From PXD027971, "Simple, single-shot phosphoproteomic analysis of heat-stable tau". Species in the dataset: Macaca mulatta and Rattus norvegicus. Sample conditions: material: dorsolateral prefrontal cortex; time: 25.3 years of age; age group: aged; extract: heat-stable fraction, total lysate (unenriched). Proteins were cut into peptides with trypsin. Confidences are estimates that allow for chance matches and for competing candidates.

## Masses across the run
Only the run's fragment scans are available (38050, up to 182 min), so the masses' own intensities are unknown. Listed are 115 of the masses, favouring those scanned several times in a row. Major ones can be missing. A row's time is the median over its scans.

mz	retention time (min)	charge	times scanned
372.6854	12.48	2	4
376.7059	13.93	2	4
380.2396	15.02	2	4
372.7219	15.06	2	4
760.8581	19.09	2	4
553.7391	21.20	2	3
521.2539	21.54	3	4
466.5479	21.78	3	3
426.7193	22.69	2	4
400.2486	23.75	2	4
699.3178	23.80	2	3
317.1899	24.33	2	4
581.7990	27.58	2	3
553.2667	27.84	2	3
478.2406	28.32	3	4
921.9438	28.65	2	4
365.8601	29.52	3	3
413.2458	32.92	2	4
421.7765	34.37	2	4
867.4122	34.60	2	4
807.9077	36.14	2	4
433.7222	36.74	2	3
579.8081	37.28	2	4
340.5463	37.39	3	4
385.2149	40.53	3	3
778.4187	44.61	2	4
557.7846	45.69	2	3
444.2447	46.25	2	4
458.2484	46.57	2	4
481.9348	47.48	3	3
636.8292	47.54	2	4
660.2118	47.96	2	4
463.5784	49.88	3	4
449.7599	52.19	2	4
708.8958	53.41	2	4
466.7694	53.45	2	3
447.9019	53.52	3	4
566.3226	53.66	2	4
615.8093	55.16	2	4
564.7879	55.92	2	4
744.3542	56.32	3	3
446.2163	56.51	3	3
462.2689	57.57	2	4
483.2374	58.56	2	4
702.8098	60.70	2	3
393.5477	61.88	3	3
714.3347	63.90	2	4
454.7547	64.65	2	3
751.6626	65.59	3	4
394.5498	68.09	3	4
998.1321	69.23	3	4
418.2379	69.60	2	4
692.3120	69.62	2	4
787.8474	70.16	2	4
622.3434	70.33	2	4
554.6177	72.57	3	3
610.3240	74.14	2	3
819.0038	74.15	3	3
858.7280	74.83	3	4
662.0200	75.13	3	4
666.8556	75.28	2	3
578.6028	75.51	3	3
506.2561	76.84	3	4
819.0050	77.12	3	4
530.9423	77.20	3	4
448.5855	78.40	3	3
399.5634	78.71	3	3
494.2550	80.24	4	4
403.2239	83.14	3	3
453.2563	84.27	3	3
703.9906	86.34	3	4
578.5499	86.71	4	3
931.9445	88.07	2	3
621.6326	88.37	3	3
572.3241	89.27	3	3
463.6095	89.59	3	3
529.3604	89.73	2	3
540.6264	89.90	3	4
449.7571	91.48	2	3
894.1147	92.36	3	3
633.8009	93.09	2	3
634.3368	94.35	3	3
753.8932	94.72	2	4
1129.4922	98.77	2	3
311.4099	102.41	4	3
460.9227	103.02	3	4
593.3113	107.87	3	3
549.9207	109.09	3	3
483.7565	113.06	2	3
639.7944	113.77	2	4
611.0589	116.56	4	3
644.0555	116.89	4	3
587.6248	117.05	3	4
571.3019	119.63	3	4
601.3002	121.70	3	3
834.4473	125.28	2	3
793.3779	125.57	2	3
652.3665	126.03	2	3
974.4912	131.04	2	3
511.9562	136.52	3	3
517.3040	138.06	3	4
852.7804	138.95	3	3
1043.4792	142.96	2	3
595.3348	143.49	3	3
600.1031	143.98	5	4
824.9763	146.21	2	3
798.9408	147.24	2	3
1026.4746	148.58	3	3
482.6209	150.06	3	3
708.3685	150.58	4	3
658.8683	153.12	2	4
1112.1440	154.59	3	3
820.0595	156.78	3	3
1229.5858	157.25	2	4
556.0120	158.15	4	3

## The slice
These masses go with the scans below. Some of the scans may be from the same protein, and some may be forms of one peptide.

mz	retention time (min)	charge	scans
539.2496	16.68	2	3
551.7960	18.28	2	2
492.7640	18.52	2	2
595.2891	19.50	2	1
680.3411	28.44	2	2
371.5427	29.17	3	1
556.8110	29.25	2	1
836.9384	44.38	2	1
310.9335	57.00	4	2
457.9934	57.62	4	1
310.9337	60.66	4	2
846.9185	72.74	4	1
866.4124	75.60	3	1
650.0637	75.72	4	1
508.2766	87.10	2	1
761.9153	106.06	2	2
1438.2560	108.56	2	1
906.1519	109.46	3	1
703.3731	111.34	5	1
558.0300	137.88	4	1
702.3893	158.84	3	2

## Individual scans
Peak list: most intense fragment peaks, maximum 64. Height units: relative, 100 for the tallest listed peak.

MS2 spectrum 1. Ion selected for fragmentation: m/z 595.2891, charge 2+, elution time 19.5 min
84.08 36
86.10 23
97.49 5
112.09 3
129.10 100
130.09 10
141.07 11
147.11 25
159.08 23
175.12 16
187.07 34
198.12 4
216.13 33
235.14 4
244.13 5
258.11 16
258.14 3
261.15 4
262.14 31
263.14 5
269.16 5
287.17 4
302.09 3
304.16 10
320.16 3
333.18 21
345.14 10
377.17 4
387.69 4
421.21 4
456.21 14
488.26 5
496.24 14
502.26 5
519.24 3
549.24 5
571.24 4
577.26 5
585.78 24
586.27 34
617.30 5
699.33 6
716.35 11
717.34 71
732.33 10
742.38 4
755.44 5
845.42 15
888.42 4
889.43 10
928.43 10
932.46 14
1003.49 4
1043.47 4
Best match: GEASKPTAADN[+0.9840]K [99%]
Protein: Microtubule associated protein 6 (MAP6, A0A5F8AFI8)
Labelled peaks: {"imm. K-NH3": 84.08, "y1-H2O": 129.10, "y1-NH3": 130.09, "y1": 147.11, "a2": 159.08, "b2": 187.07, "internal SK-H2O": 198.12, "internal SK": 216.13, "y2-H2O": 244.13, "b3": 258.11, "y2": 262.14, "internal ASK-H2O": 269.16, "internal ASK": 287.17, "b4": 345.14, "y3": 377.17, "b5-NH3": 456.21, "y10++": 502.26, "y5": 519.24, "internal PTAADN[+0.9840]": 571.24, "y7-H2O": 699.33, "y7": 717.34, "b8": 742.38, "y8": 845.42, "b10": 928.43, "y9": 932.46, "y10": 1003.49, "b11": 1043.47}

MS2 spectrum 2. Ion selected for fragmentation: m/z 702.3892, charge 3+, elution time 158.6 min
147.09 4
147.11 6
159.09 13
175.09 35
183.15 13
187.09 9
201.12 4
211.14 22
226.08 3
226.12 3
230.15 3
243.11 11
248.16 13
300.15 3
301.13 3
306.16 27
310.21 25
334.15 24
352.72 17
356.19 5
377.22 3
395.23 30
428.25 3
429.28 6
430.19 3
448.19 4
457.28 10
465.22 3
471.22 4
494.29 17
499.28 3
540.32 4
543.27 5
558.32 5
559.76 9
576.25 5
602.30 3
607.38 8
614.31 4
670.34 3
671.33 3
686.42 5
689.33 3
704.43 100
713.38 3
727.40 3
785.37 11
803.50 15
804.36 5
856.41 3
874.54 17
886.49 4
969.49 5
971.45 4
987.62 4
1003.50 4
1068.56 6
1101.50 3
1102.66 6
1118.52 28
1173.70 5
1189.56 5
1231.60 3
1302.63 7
Best match: FWNQLDKADIAVPLVFTK [99%]
Protein: Microtubule associated protein 6 (MAP6, A0A5F8AFI8)
Labelled peaks: {"y1": 147.11, "imm. W": 159.09, "internal PL-CO": 183.15, "internal PL": 211.14, "y2-H2O": 230.15, "internal NQ": 243.11, "y2": 248.16, "internal ADI": 300.15, "internal WN": 301.13, "a2": 306.16, "internal VPL": 310.21, "b2": 334.15, "y6++": 352.72, "internal NQL": 356.19, "y3-H2O": 377.22, "y3": 395.23, "internal LDKA": 428.25, "b3-H2O": 430.19, "b3": 448.19, "internal PLVF": 457.28, "internal NQLD": 471.22, "y4": 494.29, "internal PLVFT": 558.32, "b9++": 559.76, "b4": 576.25, "y5": 607.38, "b5-H2O": 671.33, "y6-H2O": 686.42, "y6": 704.43, "y7": 803.50, "b6": 804.36, "y8": 874.54, "y16++": 886.49, "y9": 987.62, "b8": 1003.50, "b9-NH3": 1101.50, "b9": 1118.52, "b10": 1231.60, "b11": 1302.63}

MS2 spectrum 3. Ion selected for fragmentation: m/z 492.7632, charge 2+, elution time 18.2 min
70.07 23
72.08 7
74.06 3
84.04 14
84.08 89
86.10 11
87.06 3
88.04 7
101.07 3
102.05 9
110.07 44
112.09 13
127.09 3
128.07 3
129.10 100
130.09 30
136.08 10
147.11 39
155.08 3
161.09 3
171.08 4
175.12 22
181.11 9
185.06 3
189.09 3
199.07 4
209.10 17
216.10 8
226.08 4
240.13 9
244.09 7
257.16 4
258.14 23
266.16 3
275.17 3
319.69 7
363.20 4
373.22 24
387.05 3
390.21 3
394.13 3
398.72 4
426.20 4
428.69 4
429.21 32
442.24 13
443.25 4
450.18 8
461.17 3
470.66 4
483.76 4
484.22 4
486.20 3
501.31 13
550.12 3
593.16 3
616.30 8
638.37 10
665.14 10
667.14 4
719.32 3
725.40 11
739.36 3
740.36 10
Best match: TSASHKPTR [99%]
Protein: Microtubule associated protein 6 (MAP6, A0A5F8AFI8)
Labelled peaks: {"imm. P": 70.07, "a1": 74.06, "imm. K-NH3": 84.08, "imm. H": 110.07, "imm. R-NH3": 112.09, "a2": 161.09, "b2-H2O": 171.08, "y1": 175.12, "b2": 189.09, "y5++": 319.69, "y6++": 363.20, "y3": 373.22, "y7-NH3++": 390.21, "y7++": 398.72, "y8++": 442.24, "prec-H2O++": 483.76, "b5": 484.22, "y4": 501.31, "y5": 638.37, "y6": 725.40}

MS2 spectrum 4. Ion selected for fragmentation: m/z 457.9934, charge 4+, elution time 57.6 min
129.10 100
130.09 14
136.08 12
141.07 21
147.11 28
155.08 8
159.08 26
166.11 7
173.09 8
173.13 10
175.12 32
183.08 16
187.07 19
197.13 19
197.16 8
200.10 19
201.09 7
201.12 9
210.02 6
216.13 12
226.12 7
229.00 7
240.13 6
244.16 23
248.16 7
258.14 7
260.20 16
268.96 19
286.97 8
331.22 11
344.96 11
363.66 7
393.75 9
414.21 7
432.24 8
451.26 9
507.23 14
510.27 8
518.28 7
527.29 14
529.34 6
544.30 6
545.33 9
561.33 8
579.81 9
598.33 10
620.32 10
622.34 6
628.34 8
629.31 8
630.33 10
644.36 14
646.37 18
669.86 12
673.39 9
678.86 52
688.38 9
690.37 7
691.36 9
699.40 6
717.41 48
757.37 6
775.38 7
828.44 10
Best match: GEASKPTAADN[+0.9840]KVIDRR [98%]
Protein: Microtubule associated protein 6 (MAP6, A0A5F8AFI8)
Labelled peaks: {"a2": 159.08, "y2++": 166.11, "y1": 175.12, "b2": 187.07, "y2": 331.22, "y6++": 393.75, "y7++": 451.26, "y9++": 544.30, "y10++": 579.81, "y11++": 630.33, "y12-H2O++": 669.86, "y12++": 678.86}

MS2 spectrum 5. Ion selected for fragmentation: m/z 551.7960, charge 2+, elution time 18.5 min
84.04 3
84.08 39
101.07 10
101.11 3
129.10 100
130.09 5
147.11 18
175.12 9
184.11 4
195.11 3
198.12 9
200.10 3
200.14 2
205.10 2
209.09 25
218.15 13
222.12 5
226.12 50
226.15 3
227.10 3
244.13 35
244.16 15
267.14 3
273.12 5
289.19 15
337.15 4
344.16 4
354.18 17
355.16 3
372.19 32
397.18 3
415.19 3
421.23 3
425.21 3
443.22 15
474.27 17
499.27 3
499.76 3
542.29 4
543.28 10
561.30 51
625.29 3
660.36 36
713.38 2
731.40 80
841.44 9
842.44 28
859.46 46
Best match: DKQAVSGQAAK [99%]
Protein: Microtubule associated protein 6 (MAP6, A0A5F8AFI8)
Labelled peaks: {"imm. Q-NH3": 84.04, "imm. K-NH3": 84.08, "imm. Q": 101.07, "imm. K": 101.11, "y1-H2O": 129.10, "y1-NH3": 130.09, "y1": 147.11, "internal QA": 200.10, "y2-H2O": 200.14, "y2": 218.15, "b2-H2O": 226.12, "b2-NH3": 227.10, "b2": 244.13, "internal SGQ": 273.12, "y3": 289.19, "internal SGQA": 344.16, "b3-H2O": 354.18, "b3-NH3": 355.16, "b3": 372.19, "y9-H2O++": 421.23, "b4-H2O": 425.21, "b4": 443.22, "y5": 474.27, "b5": 542.29, "prec-NH3++": 543.28, "y6": 561.30, "y7": 660.36, "y8": 731.40, "y9-NH3": 842.44, "y9": 859.46}

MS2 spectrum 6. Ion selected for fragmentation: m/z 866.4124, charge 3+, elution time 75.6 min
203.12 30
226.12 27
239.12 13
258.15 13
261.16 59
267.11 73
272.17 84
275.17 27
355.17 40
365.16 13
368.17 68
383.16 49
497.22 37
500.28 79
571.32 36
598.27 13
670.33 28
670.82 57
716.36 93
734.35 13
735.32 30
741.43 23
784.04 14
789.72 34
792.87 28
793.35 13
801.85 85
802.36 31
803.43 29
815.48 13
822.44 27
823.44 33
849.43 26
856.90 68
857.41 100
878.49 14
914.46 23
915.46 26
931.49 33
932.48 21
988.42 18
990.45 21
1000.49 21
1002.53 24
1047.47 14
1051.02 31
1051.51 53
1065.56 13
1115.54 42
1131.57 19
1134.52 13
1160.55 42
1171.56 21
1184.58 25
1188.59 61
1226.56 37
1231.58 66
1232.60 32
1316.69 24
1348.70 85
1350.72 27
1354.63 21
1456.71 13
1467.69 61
Best match: MVHETSYSAQFKGEASKPTAADNK [90%]
Protein: Microtubule associated protein 6 (MAP6, A0A5F8AFI8)
Labelled peaks: {"a2": 203.12, "y2": 261.16, "b3": 368.17, "b4": 497.22, "b5": 598.27, "y7": 716.36, "y22+++": 789.72, "y9-NH3": 914.46, "y9-NH3 isotope": 915.46, "y9": 931.49, "b9-H2O": 988.42, "y19++": 1000.49, "y10": 1002.53, "y20++": 1051.02, "y21++": 1115.54, "y11": 1131.57, "b22-NH3++": 1160.55, "y12-NH3": 1171.56, "y12": 1188.59, "y13": 1316.69}

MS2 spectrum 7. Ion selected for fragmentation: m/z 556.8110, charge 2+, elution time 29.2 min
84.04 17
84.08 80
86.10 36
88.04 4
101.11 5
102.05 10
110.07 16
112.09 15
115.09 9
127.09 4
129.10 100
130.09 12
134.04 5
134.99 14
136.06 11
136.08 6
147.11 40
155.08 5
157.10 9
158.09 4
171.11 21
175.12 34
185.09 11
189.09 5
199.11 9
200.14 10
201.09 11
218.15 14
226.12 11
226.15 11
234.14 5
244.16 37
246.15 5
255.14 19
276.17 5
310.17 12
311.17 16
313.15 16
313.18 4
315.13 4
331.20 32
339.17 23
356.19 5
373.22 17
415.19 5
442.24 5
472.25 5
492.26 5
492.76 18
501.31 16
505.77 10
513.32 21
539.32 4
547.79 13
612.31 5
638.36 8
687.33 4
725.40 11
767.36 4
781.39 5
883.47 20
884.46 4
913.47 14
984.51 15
Compared with scan 3, the neutral mass is about 128.10 Da heavier. Recurring here: scan 3's y1, y3, y4, y5, y6 and y8++. Shifted by that mass: that scan's b5 to 612.31 (b6 here).
Best match: KTSASHKPTR [99%]
Protein: Microtubule associated protein 6 (MAP6, A0A5F8AFI8)
Labelled peaks: {"imm. K-NH3": 84.08, "a1": 101.11, "imm. H": 110.07, "imm. R-NH3": 112.09, "y1-NH3": 158.09, "y1": 175.12, "y2": 276.17, "y5-NH3++": 311.17, "y3-NH3": 356.19, "y3": 373.22, "y8++": 442.24, "y9++": 492.76, "y4": 501.31, "prec-H2O++": 547.79, "b6": 612.31, "y5": 638.36, "y6": 725.40, "y8": 883.47, "y9": 984.51}

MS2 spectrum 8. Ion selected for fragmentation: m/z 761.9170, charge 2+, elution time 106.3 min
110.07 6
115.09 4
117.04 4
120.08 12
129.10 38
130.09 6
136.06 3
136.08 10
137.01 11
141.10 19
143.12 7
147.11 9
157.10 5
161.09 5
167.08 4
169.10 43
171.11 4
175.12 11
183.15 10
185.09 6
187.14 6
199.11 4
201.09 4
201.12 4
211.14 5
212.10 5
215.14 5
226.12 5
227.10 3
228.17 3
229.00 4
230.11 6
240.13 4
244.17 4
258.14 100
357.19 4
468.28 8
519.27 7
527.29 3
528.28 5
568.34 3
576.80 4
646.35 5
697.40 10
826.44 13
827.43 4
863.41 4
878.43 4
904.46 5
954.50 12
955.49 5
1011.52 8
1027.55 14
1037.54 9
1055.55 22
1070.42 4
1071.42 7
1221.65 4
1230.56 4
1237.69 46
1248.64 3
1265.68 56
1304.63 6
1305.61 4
Best match: RAEGLGLEQTPLPAA [99%]
Protein: Microtubule associated protein 6 (MAP6, A0A5F8AFI8)
Labelled peaks: {"y2": 161.09, "y3-H2O": 240.13, "y3": 258.14, "b3": 357.19, "y5": 468.28, "b10-H2O++": 519.27, "b5": 527.29, "b10++": 528.28, "b11++": 576.80, "b7": 697.40, "b8": 826.44, "b9": 954.50, "a10": 1027.55, "b10-H2O": 1037.54, "b10": 1055.55, "a12": 1237.69, "b12": 1265.68}

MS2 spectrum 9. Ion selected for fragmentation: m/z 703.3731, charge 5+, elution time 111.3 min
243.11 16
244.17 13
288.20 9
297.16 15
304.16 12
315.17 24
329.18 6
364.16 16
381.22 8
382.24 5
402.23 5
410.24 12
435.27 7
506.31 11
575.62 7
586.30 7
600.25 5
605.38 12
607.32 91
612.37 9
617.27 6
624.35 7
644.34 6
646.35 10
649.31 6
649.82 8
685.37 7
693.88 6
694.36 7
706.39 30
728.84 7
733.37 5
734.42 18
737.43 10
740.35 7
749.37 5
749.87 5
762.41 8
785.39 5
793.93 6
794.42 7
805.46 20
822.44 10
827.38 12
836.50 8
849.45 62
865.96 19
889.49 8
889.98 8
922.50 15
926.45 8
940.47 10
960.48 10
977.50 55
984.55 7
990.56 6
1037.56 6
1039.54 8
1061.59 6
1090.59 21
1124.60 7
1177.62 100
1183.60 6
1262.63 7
Best match: NQGSMVSEPVKNQGLVISGPVKDQDVVVPEHPK at M+1 [90%]
Protein: a variant or close relative of Microtubule associated protein 6 (MAP6, A0A5F8AFI8)
Labelled peaks: {"b2": 243.11, "y2": 244.17, "y5++": 304.16, "internal PEH": 364.16, "y3": 381.22, "internal GPVK": 382.24, "b6-NH3": 600.25, "y5": 607.32, "b6": 617.27, "internal PVKNQG": 624.35, "y6": 706.39, "b14++": 728.84, "b15++": 785.39, "y14++": 793.93, "y7": 805.46, "y15++": 822.44, "y16++": 865.96, "y17++": 922.50, "y31+++": 1090.59, "y11": 1262.63}

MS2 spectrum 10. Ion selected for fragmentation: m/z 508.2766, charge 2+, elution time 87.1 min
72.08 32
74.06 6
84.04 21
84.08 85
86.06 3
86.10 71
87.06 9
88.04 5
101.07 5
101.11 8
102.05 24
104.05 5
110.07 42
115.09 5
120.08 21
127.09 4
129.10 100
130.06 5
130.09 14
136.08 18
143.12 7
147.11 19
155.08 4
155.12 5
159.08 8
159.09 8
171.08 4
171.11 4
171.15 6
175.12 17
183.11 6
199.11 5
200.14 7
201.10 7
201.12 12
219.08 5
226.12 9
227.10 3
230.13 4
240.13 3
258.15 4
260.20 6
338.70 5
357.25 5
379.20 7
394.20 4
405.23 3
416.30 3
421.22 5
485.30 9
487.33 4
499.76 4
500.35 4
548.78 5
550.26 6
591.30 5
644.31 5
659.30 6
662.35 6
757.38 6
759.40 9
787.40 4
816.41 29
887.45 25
Best match: KAGPAWMVR [99%]
Protein: Microtubule associated protein 6 (MAP6, A0A5F8AFI8)
Labelled peaks: {"imm. V": 72.08, "imm. K-NH3": 84.08, "a1": 101.11, "imm. M": 104.05, "imm. W": 159.09, "y1": 175.12, "b2-NH3": 183.11, "b2": 200.14, "internal AGP": 226.12, "b3-NH3": 240.13, "y3": 405.23, "b8++": 421.22, "prec-NH3++": 499.76, "y4": 591.30, "y5": 662.35, "y6": 759.40, "y7": 816.41, "y8": 887.45}

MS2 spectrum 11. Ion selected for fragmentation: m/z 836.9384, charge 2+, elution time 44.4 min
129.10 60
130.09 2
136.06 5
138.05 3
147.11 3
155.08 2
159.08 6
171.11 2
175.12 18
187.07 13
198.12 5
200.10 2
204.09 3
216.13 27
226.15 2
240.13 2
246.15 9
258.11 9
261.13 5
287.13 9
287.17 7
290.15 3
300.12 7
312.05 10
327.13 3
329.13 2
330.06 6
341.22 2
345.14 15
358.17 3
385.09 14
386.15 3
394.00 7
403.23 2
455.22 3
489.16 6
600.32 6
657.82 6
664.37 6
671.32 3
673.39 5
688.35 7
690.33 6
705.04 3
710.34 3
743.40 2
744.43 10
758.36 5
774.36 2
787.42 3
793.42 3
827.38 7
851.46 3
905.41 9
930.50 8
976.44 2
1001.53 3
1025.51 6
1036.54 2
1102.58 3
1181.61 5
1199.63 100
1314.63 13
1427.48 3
Best match: GEASKPTAADNKVIDR at M+1 [99%]
Protein: Microtubule associated protein 6 (MAP6, A0A5F8AFI8)
Labelled peaks: {"a2": 159.08, "y1": 175.12, "b2": 187.07, "internal SK-H2O": 198.12, "internal SK": 216.13, "internal KP": 226.15, "b3": 258.11, "internal ASK": 287.17, "y2": 290.15, "b4-H2O": 327.13, "b4": 345.14, "internal DNK": 358.17, "y3": 403.23, "b5-H2O": 455.22, "y11++": 600.32, "y12++": 664.37, "y14++": 743.40, "y6": 744.43, "y8": 930.50, "y9": 1001.53, "y10": 1102.58, "y11-H2O": 1181.61, "y11": 1199.63}

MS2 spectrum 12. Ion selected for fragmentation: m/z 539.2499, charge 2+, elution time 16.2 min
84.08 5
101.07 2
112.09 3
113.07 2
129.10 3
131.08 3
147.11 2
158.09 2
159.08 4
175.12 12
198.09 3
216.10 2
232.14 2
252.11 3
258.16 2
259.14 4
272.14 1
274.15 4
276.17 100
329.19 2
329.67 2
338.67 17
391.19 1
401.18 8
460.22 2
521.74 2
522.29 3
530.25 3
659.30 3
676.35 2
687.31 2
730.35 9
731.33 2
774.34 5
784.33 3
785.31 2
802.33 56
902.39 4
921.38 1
Best match: ASGADERDTR [99%]
Protein: Microtubule associated protein 6 (MAP6, A0A5F8AFI8)
Labelled peaks: {"imm. R-NH3": 112.09, "a2": 131.08, "y1-NH3": 158.09, "b2": 159.08, "y1": 175.12, "b3-H2O": 198.09, "b3": 216.10, "y2-H2O": 258.16, "y2-NH3": 259.14, "internal RD": 272.14, "y2": 276.17, "y5-H2O++": 329.67, "y5++": 338.67, "y3": 391.19, "internal DER": 401.18, "y8++": 460.22, "prec-H2O++": 530.25, "y5-NH3": 659.30, "b7": 687.31, "y6-NH3": 774.34, "b8-H2O": 784.33, "b8-NH3": 785.31, "b8": 802.33, "y8-NH3": 902.39}

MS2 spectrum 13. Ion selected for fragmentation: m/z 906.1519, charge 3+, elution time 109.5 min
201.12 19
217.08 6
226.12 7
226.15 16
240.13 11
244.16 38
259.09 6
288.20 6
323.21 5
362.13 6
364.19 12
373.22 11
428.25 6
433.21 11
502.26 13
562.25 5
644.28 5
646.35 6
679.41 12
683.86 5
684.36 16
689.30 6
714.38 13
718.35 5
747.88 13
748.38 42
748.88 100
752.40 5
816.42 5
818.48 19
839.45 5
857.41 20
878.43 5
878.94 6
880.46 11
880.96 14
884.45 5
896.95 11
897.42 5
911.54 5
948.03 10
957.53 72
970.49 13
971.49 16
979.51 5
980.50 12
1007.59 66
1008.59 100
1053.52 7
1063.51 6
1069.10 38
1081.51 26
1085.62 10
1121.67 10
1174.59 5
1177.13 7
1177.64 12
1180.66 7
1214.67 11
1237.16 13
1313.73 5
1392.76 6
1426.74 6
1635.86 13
Best match: SLYSEPFKEPPKVEKPSVQSSKPK [90%]
Protein: Microtubule associated protein 6 (MAP6, A0A5F8AFI8)
Labelled peaks: {"b2": 201.12, "y2-H2O": 226.15, "y2": 244.16, "internal PPK": 323.21, "b3": 364.19, "internal PFK": 373.22, "b4-H2O": 433.21, "internal EPFK": 502.26, "b5-H2O": 562.25, "internal PPKVEK": 679.41, "b14++": 816.42, "y15++": 818.48, "y22+++": 839.45, "b15++": 880.46, "b15++ isotope": 880.96, "y9": 957.53, "a9": 1053.52, "b9-H2O": 1063.51, "y19++": 1069.10, "b9": 1081.51, "y10": 1085.62, "y21++": 1177.13, "y21++ isotope": 1177.64, "y11": 1214.67, "b22++": 1237.16, "y12": 1313.73}

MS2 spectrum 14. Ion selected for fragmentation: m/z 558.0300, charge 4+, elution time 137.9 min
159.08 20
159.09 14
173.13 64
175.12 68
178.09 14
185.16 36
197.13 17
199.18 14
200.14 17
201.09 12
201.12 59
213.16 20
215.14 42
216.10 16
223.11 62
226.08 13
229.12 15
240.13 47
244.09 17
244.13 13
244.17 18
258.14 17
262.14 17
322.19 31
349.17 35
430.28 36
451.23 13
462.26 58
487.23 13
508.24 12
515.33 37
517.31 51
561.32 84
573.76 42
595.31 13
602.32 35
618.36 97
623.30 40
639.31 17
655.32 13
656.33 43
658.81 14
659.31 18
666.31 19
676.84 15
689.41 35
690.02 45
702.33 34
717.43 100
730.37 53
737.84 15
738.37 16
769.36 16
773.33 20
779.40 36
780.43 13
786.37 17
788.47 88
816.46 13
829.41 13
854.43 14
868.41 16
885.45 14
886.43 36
Best match: QIREEVASAVSSSYRN[+0.9840]EFR [95%]
Protein: Microtubule associated protein 6 (MAP6, A0A5F8AFI8)
Labelled peaks: {"y1": 175.12, "y2": 322.19, "y3": 451.23, "y9++": 573.76, "y10++": 623.30, "b5-NH3": 639.31, "b5": 656.33, "y11++": 658.81, "y12++": 702.33, "y13++": 737.84, "b6-NH3": 738.37}

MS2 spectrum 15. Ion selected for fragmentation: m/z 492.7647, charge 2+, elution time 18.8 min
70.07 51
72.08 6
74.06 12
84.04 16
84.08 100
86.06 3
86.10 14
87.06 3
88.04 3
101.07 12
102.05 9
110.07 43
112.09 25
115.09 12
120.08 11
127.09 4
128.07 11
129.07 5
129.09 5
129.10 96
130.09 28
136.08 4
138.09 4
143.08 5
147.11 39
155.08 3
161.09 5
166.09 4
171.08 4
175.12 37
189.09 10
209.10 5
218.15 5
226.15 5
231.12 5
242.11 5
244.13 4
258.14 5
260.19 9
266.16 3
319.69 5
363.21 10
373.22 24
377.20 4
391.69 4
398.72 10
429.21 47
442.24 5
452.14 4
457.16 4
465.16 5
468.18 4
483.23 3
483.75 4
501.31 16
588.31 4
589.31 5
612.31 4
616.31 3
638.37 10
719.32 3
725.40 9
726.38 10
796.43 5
The same precursor as scan 3. Recurring here: that scan's y3, y4, y5, y5++, y6, y6++, y7++ and y8++.
Best match: TSASHKPTR [99%]
Protein: Microtubule associated protein 6 (MAP6, A0A5F8AFI8)
Labelled peaks: {"imm. P": 70.07, "a1": 74.06, "imm. K-NH3": 84.08, "imm. H": 110.07, "imm. R-NH3": 112.09, "a2": 161.09, "b2-H2O": 171.08, "y1": 175.12, "b2": 189.09, "b3-H2O": 242.11, "y5++": 319.69, "y6++": 363.21, "y3": 373.22, "y7++": 398.72, "y8++": 442.24, "y4": 501.31, "b6": 612.31, "y5": 638.37, "y6": 725.40, "y7": 796.43}

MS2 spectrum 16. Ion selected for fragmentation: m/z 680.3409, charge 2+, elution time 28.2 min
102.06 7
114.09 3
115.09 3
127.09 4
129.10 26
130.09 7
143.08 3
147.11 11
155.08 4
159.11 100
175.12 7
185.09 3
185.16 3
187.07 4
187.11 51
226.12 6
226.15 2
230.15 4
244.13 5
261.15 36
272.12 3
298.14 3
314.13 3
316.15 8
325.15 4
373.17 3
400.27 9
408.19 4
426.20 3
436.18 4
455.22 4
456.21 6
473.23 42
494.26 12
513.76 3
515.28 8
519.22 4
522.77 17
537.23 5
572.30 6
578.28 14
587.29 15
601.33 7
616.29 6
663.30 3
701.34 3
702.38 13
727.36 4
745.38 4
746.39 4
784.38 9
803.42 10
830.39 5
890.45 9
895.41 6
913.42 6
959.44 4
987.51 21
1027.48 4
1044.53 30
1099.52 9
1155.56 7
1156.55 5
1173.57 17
Best match: SVEGPSTTKPDNK [99%]
Protein: Microtubule associated protein 6 (MAP6, A0A5F8AFI8)
Labelled peaks: {"imm. E": 102.06, "internal GP-CO": 127.09, "y1-H2O": 129.10, "y1-NH3": 130.09, "y1": 147.11, "internal GP": 155.08, "a2": 159.11, "internal PS": 185.09, "internal EG": 187.07, "b2": 187.11, "internal KP": 226.15, "internal TK": 230.15, "y2-NH3": 244.13, "y2": 261.15, "b3-H2O": 298.14, "b3": 316.15, "b4": 373.17, "y4-H2O": 455.22, "y4-NH3": 456.21, "y4": 473.23, "y9++": 494.26, "y10-H2O++": 513.76, "internal PSTTK": 515.28, "y10++": 522.77, "y11-H2O++": 578.28, "y11++": 587.29, "y5": 601.33, "y6": 702.38, "y7": 803.42, "y8": 890.45, "y9": 987.51, "y10": 1044.53, "b11": 1099.52, "y11-H2O": 1155.56, "y11-NH3": 1156.55, "y11": 1173.57}

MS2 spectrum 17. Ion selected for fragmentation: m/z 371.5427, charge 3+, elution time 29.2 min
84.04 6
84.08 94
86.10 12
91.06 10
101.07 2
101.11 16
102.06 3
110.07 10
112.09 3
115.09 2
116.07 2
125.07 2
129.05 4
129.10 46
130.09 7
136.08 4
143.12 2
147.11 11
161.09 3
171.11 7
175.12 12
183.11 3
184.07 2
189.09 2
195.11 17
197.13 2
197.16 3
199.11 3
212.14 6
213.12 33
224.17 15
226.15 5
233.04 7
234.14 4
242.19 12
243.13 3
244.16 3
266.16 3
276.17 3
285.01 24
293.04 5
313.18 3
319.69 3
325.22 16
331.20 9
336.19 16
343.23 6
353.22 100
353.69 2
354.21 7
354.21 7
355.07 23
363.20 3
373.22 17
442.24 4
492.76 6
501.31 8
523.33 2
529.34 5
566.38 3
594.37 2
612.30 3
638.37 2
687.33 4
Same neutral mass as scan 7, in a different charge state and at about the same time. The peaks in common include scan 7's b6, y1, y2, y3, y4, y5, y8++ and y9++.
Best match: KTSASHKPTR [99%]
Protein: Microtubule associated protein 6 (MAP6, A0A5F8AFI8)
Labelled peaks: {"imm. K-NH3": 84.08, "a1": 101.11, "imm. H": 110.07, "imm. R-NH3": 112.09, "y1": 175.12, "b2-H2O": 212.14, "b2-NH3": 213.12, "y2": 276.17, "y5++": 319.69, "y6++": 363.20, "y3": 373.22, "y8++": 442.24, "y9++": 492.76, "y4": 501.31, "b6": 612.30, "y5": 638.37}

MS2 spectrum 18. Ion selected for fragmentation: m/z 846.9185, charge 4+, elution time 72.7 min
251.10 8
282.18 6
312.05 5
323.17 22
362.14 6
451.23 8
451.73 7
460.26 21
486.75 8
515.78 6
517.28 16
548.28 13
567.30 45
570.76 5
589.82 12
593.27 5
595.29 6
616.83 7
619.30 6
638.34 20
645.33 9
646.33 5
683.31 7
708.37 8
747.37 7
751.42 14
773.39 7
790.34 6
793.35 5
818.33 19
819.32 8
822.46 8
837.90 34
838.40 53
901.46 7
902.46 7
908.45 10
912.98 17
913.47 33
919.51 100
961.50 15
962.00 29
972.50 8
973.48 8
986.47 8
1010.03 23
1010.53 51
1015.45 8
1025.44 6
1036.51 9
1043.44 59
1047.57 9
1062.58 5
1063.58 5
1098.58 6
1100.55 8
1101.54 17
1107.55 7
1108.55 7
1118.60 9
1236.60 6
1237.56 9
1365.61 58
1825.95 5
Best match: YSEATEHPGAPPQPPPPQQQQAQPALAPHSAR at M+1 [40%] / YSEATEHPGAPPQPPPPQQ[+0.9840]QQAQPALAPHSAR [10%] / YSEATEHPGAPPQPPPPQQQ[+0.9840]QAQPALAPHSAR [10%] / YSEATEHPGAPPQPPPPQQQQ[+0.9840]AQPALAPHSAR [10%]
Protein: Microtubule associated protein 6 (MAP6, A0A5F8AFI8), if the peptide is right
Labelled peaks (top candidate): {"b2": 251.10, "internal PAL": 282.18, "internal PPQ": 323.17, "b3-H2O": 362.14, "y9++": 460.26, "y10-NH3++": 515.78, "internal PPQPP": 517.28, "internal PPPQQ": 548.28, "y5": 567.30, "b11++": 570.76, "y6": 638.34, "internal PPPPQQ": 645.33, "b13++": 683.31, "y7": 751.42, "b7": 818.33, "y8": 822.46, "y17++": 912.98, "y17++ isotope": 913.47, "y9": 919.51, "y18++": 961.50, "y18++ isotope": 962.00, "y19++": 1010.03, "y19++ isotope": 1010.53, "a10": 1015.45, "b10-H2O": 1025.44, "b10": 1043.44, "y10": 1047.57, "y11": 1118.60, "b12": 1237.56, "b13": 1365.61}

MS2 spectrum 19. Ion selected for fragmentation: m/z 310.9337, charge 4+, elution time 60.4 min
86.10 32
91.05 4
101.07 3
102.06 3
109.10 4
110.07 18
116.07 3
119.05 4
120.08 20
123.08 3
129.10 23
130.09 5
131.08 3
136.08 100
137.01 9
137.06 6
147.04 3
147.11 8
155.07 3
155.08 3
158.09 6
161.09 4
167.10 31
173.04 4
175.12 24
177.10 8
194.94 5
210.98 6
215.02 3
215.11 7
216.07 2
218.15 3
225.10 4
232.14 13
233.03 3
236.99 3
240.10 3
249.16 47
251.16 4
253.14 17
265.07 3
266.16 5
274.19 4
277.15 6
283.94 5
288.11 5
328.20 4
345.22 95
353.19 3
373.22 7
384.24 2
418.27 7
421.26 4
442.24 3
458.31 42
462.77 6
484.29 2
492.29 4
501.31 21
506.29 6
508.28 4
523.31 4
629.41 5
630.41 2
Compared with scan 7, this peptide measures about 128.10 Da heavier. Moved by the same mass, divided by the ion's charge: scan 7's y3 to 501.31 (y4 here), y4 to 629.41 (y5 here), y8++ to 506.29 (y9++ here).
Best match: KTSASHKPTRK [90%]
Protein: Microtubule associated protein 6 (MAP6, A0A5F8AFI8)
Labelled peaks: {"imm. H": 110.07, "y1-H2O": 129.10, "y1-NH3": 130.09, "y1": 147.11, "y4++": 251.16, "y8++": 462.77, "y4-NH3": 484.29, "y4": 501.31, "y9++": 506.29, "y5": 629.41}

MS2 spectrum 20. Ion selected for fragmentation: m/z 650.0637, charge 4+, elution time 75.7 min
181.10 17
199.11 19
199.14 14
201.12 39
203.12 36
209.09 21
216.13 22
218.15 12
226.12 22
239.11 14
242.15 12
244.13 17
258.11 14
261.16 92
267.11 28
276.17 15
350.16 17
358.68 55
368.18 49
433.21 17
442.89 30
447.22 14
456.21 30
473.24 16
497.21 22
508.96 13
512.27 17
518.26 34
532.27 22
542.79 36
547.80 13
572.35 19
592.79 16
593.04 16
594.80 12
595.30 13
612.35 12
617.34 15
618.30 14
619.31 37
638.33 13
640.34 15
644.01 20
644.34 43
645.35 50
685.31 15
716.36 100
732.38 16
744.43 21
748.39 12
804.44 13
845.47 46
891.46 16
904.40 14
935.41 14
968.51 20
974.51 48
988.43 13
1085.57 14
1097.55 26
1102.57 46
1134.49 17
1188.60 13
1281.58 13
The same neutral mass as scan 6, in a different charge state and at about the same time. Recurring here: scan 6's b3, b4, y2, y7 and y12.
Best match: MVHETSYSAQFKGEASKPTAADNK [90%]
Protein: Microtubule associated protein 6 (MAP6, A0A5F8AFI8)
Labelled peaks: {"a2": 203.12, "y2-NH3": 244.13, "internal GEA": 258.11, "y2": 261.16, "b3-H2O": 350.16, "y7++": 358.68, "b3": 368.18, "y4": 447.22, "b4": 497.21, "y5": 518.26, "y12++": 594.80, "y12++ isotope": 595.30, "y6": 619.31, "b6": 685.31, "y7": 716.36, "y14++": 732.38, "b8": 935.41, "b9-H2O": 988.43, "b10": 1134.49, "y12": 1188.60}

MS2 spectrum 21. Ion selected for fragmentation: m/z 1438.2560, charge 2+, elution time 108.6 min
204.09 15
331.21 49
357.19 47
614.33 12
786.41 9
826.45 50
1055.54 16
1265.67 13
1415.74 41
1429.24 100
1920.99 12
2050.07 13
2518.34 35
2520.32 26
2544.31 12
Best match: RAEGLGLEQTPLPAAQTQVQATGPEVGR at M+1 [90%]
Protein: Microtubule associated protein 6 (MAP6, A0A5F8AFI8)
Labelled peaks: {"y3": 331.21, "b3": 357.19, "y6": 614.33, "y8": 786.41, "b8": 826.45, "b10": 1055.54, "b12": 1265.67, "b14-H2O": 1415.74, "prec-NH3++": 1429.24, "y19": 1920.99, "y25": 2518.34, "b25": 2544.31}

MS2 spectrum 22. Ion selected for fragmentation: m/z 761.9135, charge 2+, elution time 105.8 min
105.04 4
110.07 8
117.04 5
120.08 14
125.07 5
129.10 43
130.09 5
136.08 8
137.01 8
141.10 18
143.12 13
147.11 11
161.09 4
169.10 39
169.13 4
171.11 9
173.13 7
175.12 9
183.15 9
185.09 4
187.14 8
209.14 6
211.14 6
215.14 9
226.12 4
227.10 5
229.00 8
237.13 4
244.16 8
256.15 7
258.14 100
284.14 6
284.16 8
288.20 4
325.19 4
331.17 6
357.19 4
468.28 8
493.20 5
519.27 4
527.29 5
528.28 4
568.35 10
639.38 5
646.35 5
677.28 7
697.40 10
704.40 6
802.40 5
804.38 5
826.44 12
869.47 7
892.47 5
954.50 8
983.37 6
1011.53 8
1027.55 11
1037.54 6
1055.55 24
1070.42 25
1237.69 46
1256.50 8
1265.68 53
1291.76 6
The same precursor as scan 8. The peaks in common include scan 8's b8, b9, b10, b10++, b12, y2, y3 and y5.
Best match: RAEGLGLEQTPLPAA [99%]
Protein: Microtubule associated protein 6 (MAP6, A0A5F8AFI8)
Labelled peaks: {"y2": 161.09, "y3": 258.14, "b3": 357.19, "y5": 468.28, "b10-H2O++": 519.27, "b5": 527.29, "b10++": 528.28, "b7": 697.40, "b8": 826.44, "b9": 954.50, "a10": 1027.55, "b10-H2O": 1037.54, "b10": 1055.55, "a12": 1237.69, "b12": 1265.68}

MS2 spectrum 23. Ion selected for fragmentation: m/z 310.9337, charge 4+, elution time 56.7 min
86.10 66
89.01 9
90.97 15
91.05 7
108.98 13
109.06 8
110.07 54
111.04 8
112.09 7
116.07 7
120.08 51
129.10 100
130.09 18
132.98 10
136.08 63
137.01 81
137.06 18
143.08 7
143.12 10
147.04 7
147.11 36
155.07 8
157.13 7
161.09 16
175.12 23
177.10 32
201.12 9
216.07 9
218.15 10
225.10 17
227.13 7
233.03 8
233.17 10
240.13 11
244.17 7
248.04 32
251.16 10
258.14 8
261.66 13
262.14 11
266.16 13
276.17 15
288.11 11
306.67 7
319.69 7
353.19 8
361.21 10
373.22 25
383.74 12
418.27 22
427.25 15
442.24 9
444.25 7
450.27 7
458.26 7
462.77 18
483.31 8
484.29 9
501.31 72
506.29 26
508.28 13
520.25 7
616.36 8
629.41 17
The same precursor as scan 19, but 4 min earlier. Recurring here: scan 19's y1, y4, y4++, y5, y8++ and y9++.
Best match: KTSASHKPTRK [99%]
Protein: Microtubule associated protein 6 (MAP6, A0A5F8AFI8)
Labelled peaks: {"imm. H": 110.07, "imm. R-NH3": 112.09, "y1-H2O": 129.10, "y1-NH3": 130.09, "y1": 147.11, "y4++": 251.16, "prec-NH3++++": 306.67, "internal SHK": 353.19, "y6++": 383.74, "y7++": 427.25, "y8++": 462.77, "y4-H2O": 483.31, "y4-NH3": 484.29, "y4": 501.31, "y9++": 506.29, "y5": 629.41}

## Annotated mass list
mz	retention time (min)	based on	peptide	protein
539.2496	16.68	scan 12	ASGADERDTR	MAP6
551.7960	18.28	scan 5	DKQAVSGQAAK	MAP6
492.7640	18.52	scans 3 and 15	TSASHKPTR	MAP6
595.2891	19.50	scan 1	GEASKPTAADN[+0.9840]K	MAP6
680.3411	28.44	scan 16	SVEGPSTTKPDNK	MAP6
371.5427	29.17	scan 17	KTSASHKPTR	MAP6
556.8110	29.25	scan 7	KTSASHKPTR	MAP6
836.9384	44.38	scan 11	GEASKPTAADNKVIDR at M+1	MAP6
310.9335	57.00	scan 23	KTSASHKPTRK	MAP6
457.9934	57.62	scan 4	GEASKPTAADN[+0.9840]KVIDRR	MAP6
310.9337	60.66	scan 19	KTSASHKPTRK	MAP6
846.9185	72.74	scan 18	YSEATEHPGAPPQPPPPQQQQAQPALAPHSAR at M+1 (only a guess)	MAP6, if the peptide is right
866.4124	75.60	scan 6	MVHETSYSAQFKGEASKPTAADNK	MAP6
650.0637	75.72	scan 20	MVHETSYSAQFKGEASKPTAADNK	MAP6
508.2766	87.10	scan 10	KAGPAWMVR	MAP6
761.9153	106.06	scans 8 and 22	RAEGLGLEQTPLPAA	MAP6
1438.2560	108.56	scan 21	RAEGLGLEQTPLPAAQTQVQATGPEVGR at M+1	MAP6
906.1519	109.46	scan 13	SLYSEPFKEPPKVEKPSVQSSKPK	MAP6
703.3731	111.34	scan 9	NQGSMVSEPVKNQGLVISGPVKDQDVVVPEHPK at M+1	a variant or close relative of MAP6
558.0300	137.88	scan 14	QIREEVASAVSSSYRN[+0.9840]EFR	MAP6
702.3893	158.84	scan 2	FWNQLDKADIAVPLVFTK	MAP6

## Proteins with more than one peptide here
- Scans 1, 2, 3, 4, 5, 6, 7, 8, 9, 10, 11, 12, 13, 14, 15, 16, 17, 19, 20, 21, 22 and 23: 17 peptides of Microtubule associated protein 6 (MAP6, A0A5F8AFI8) or of its close relatives. Scan 18 may belong here too.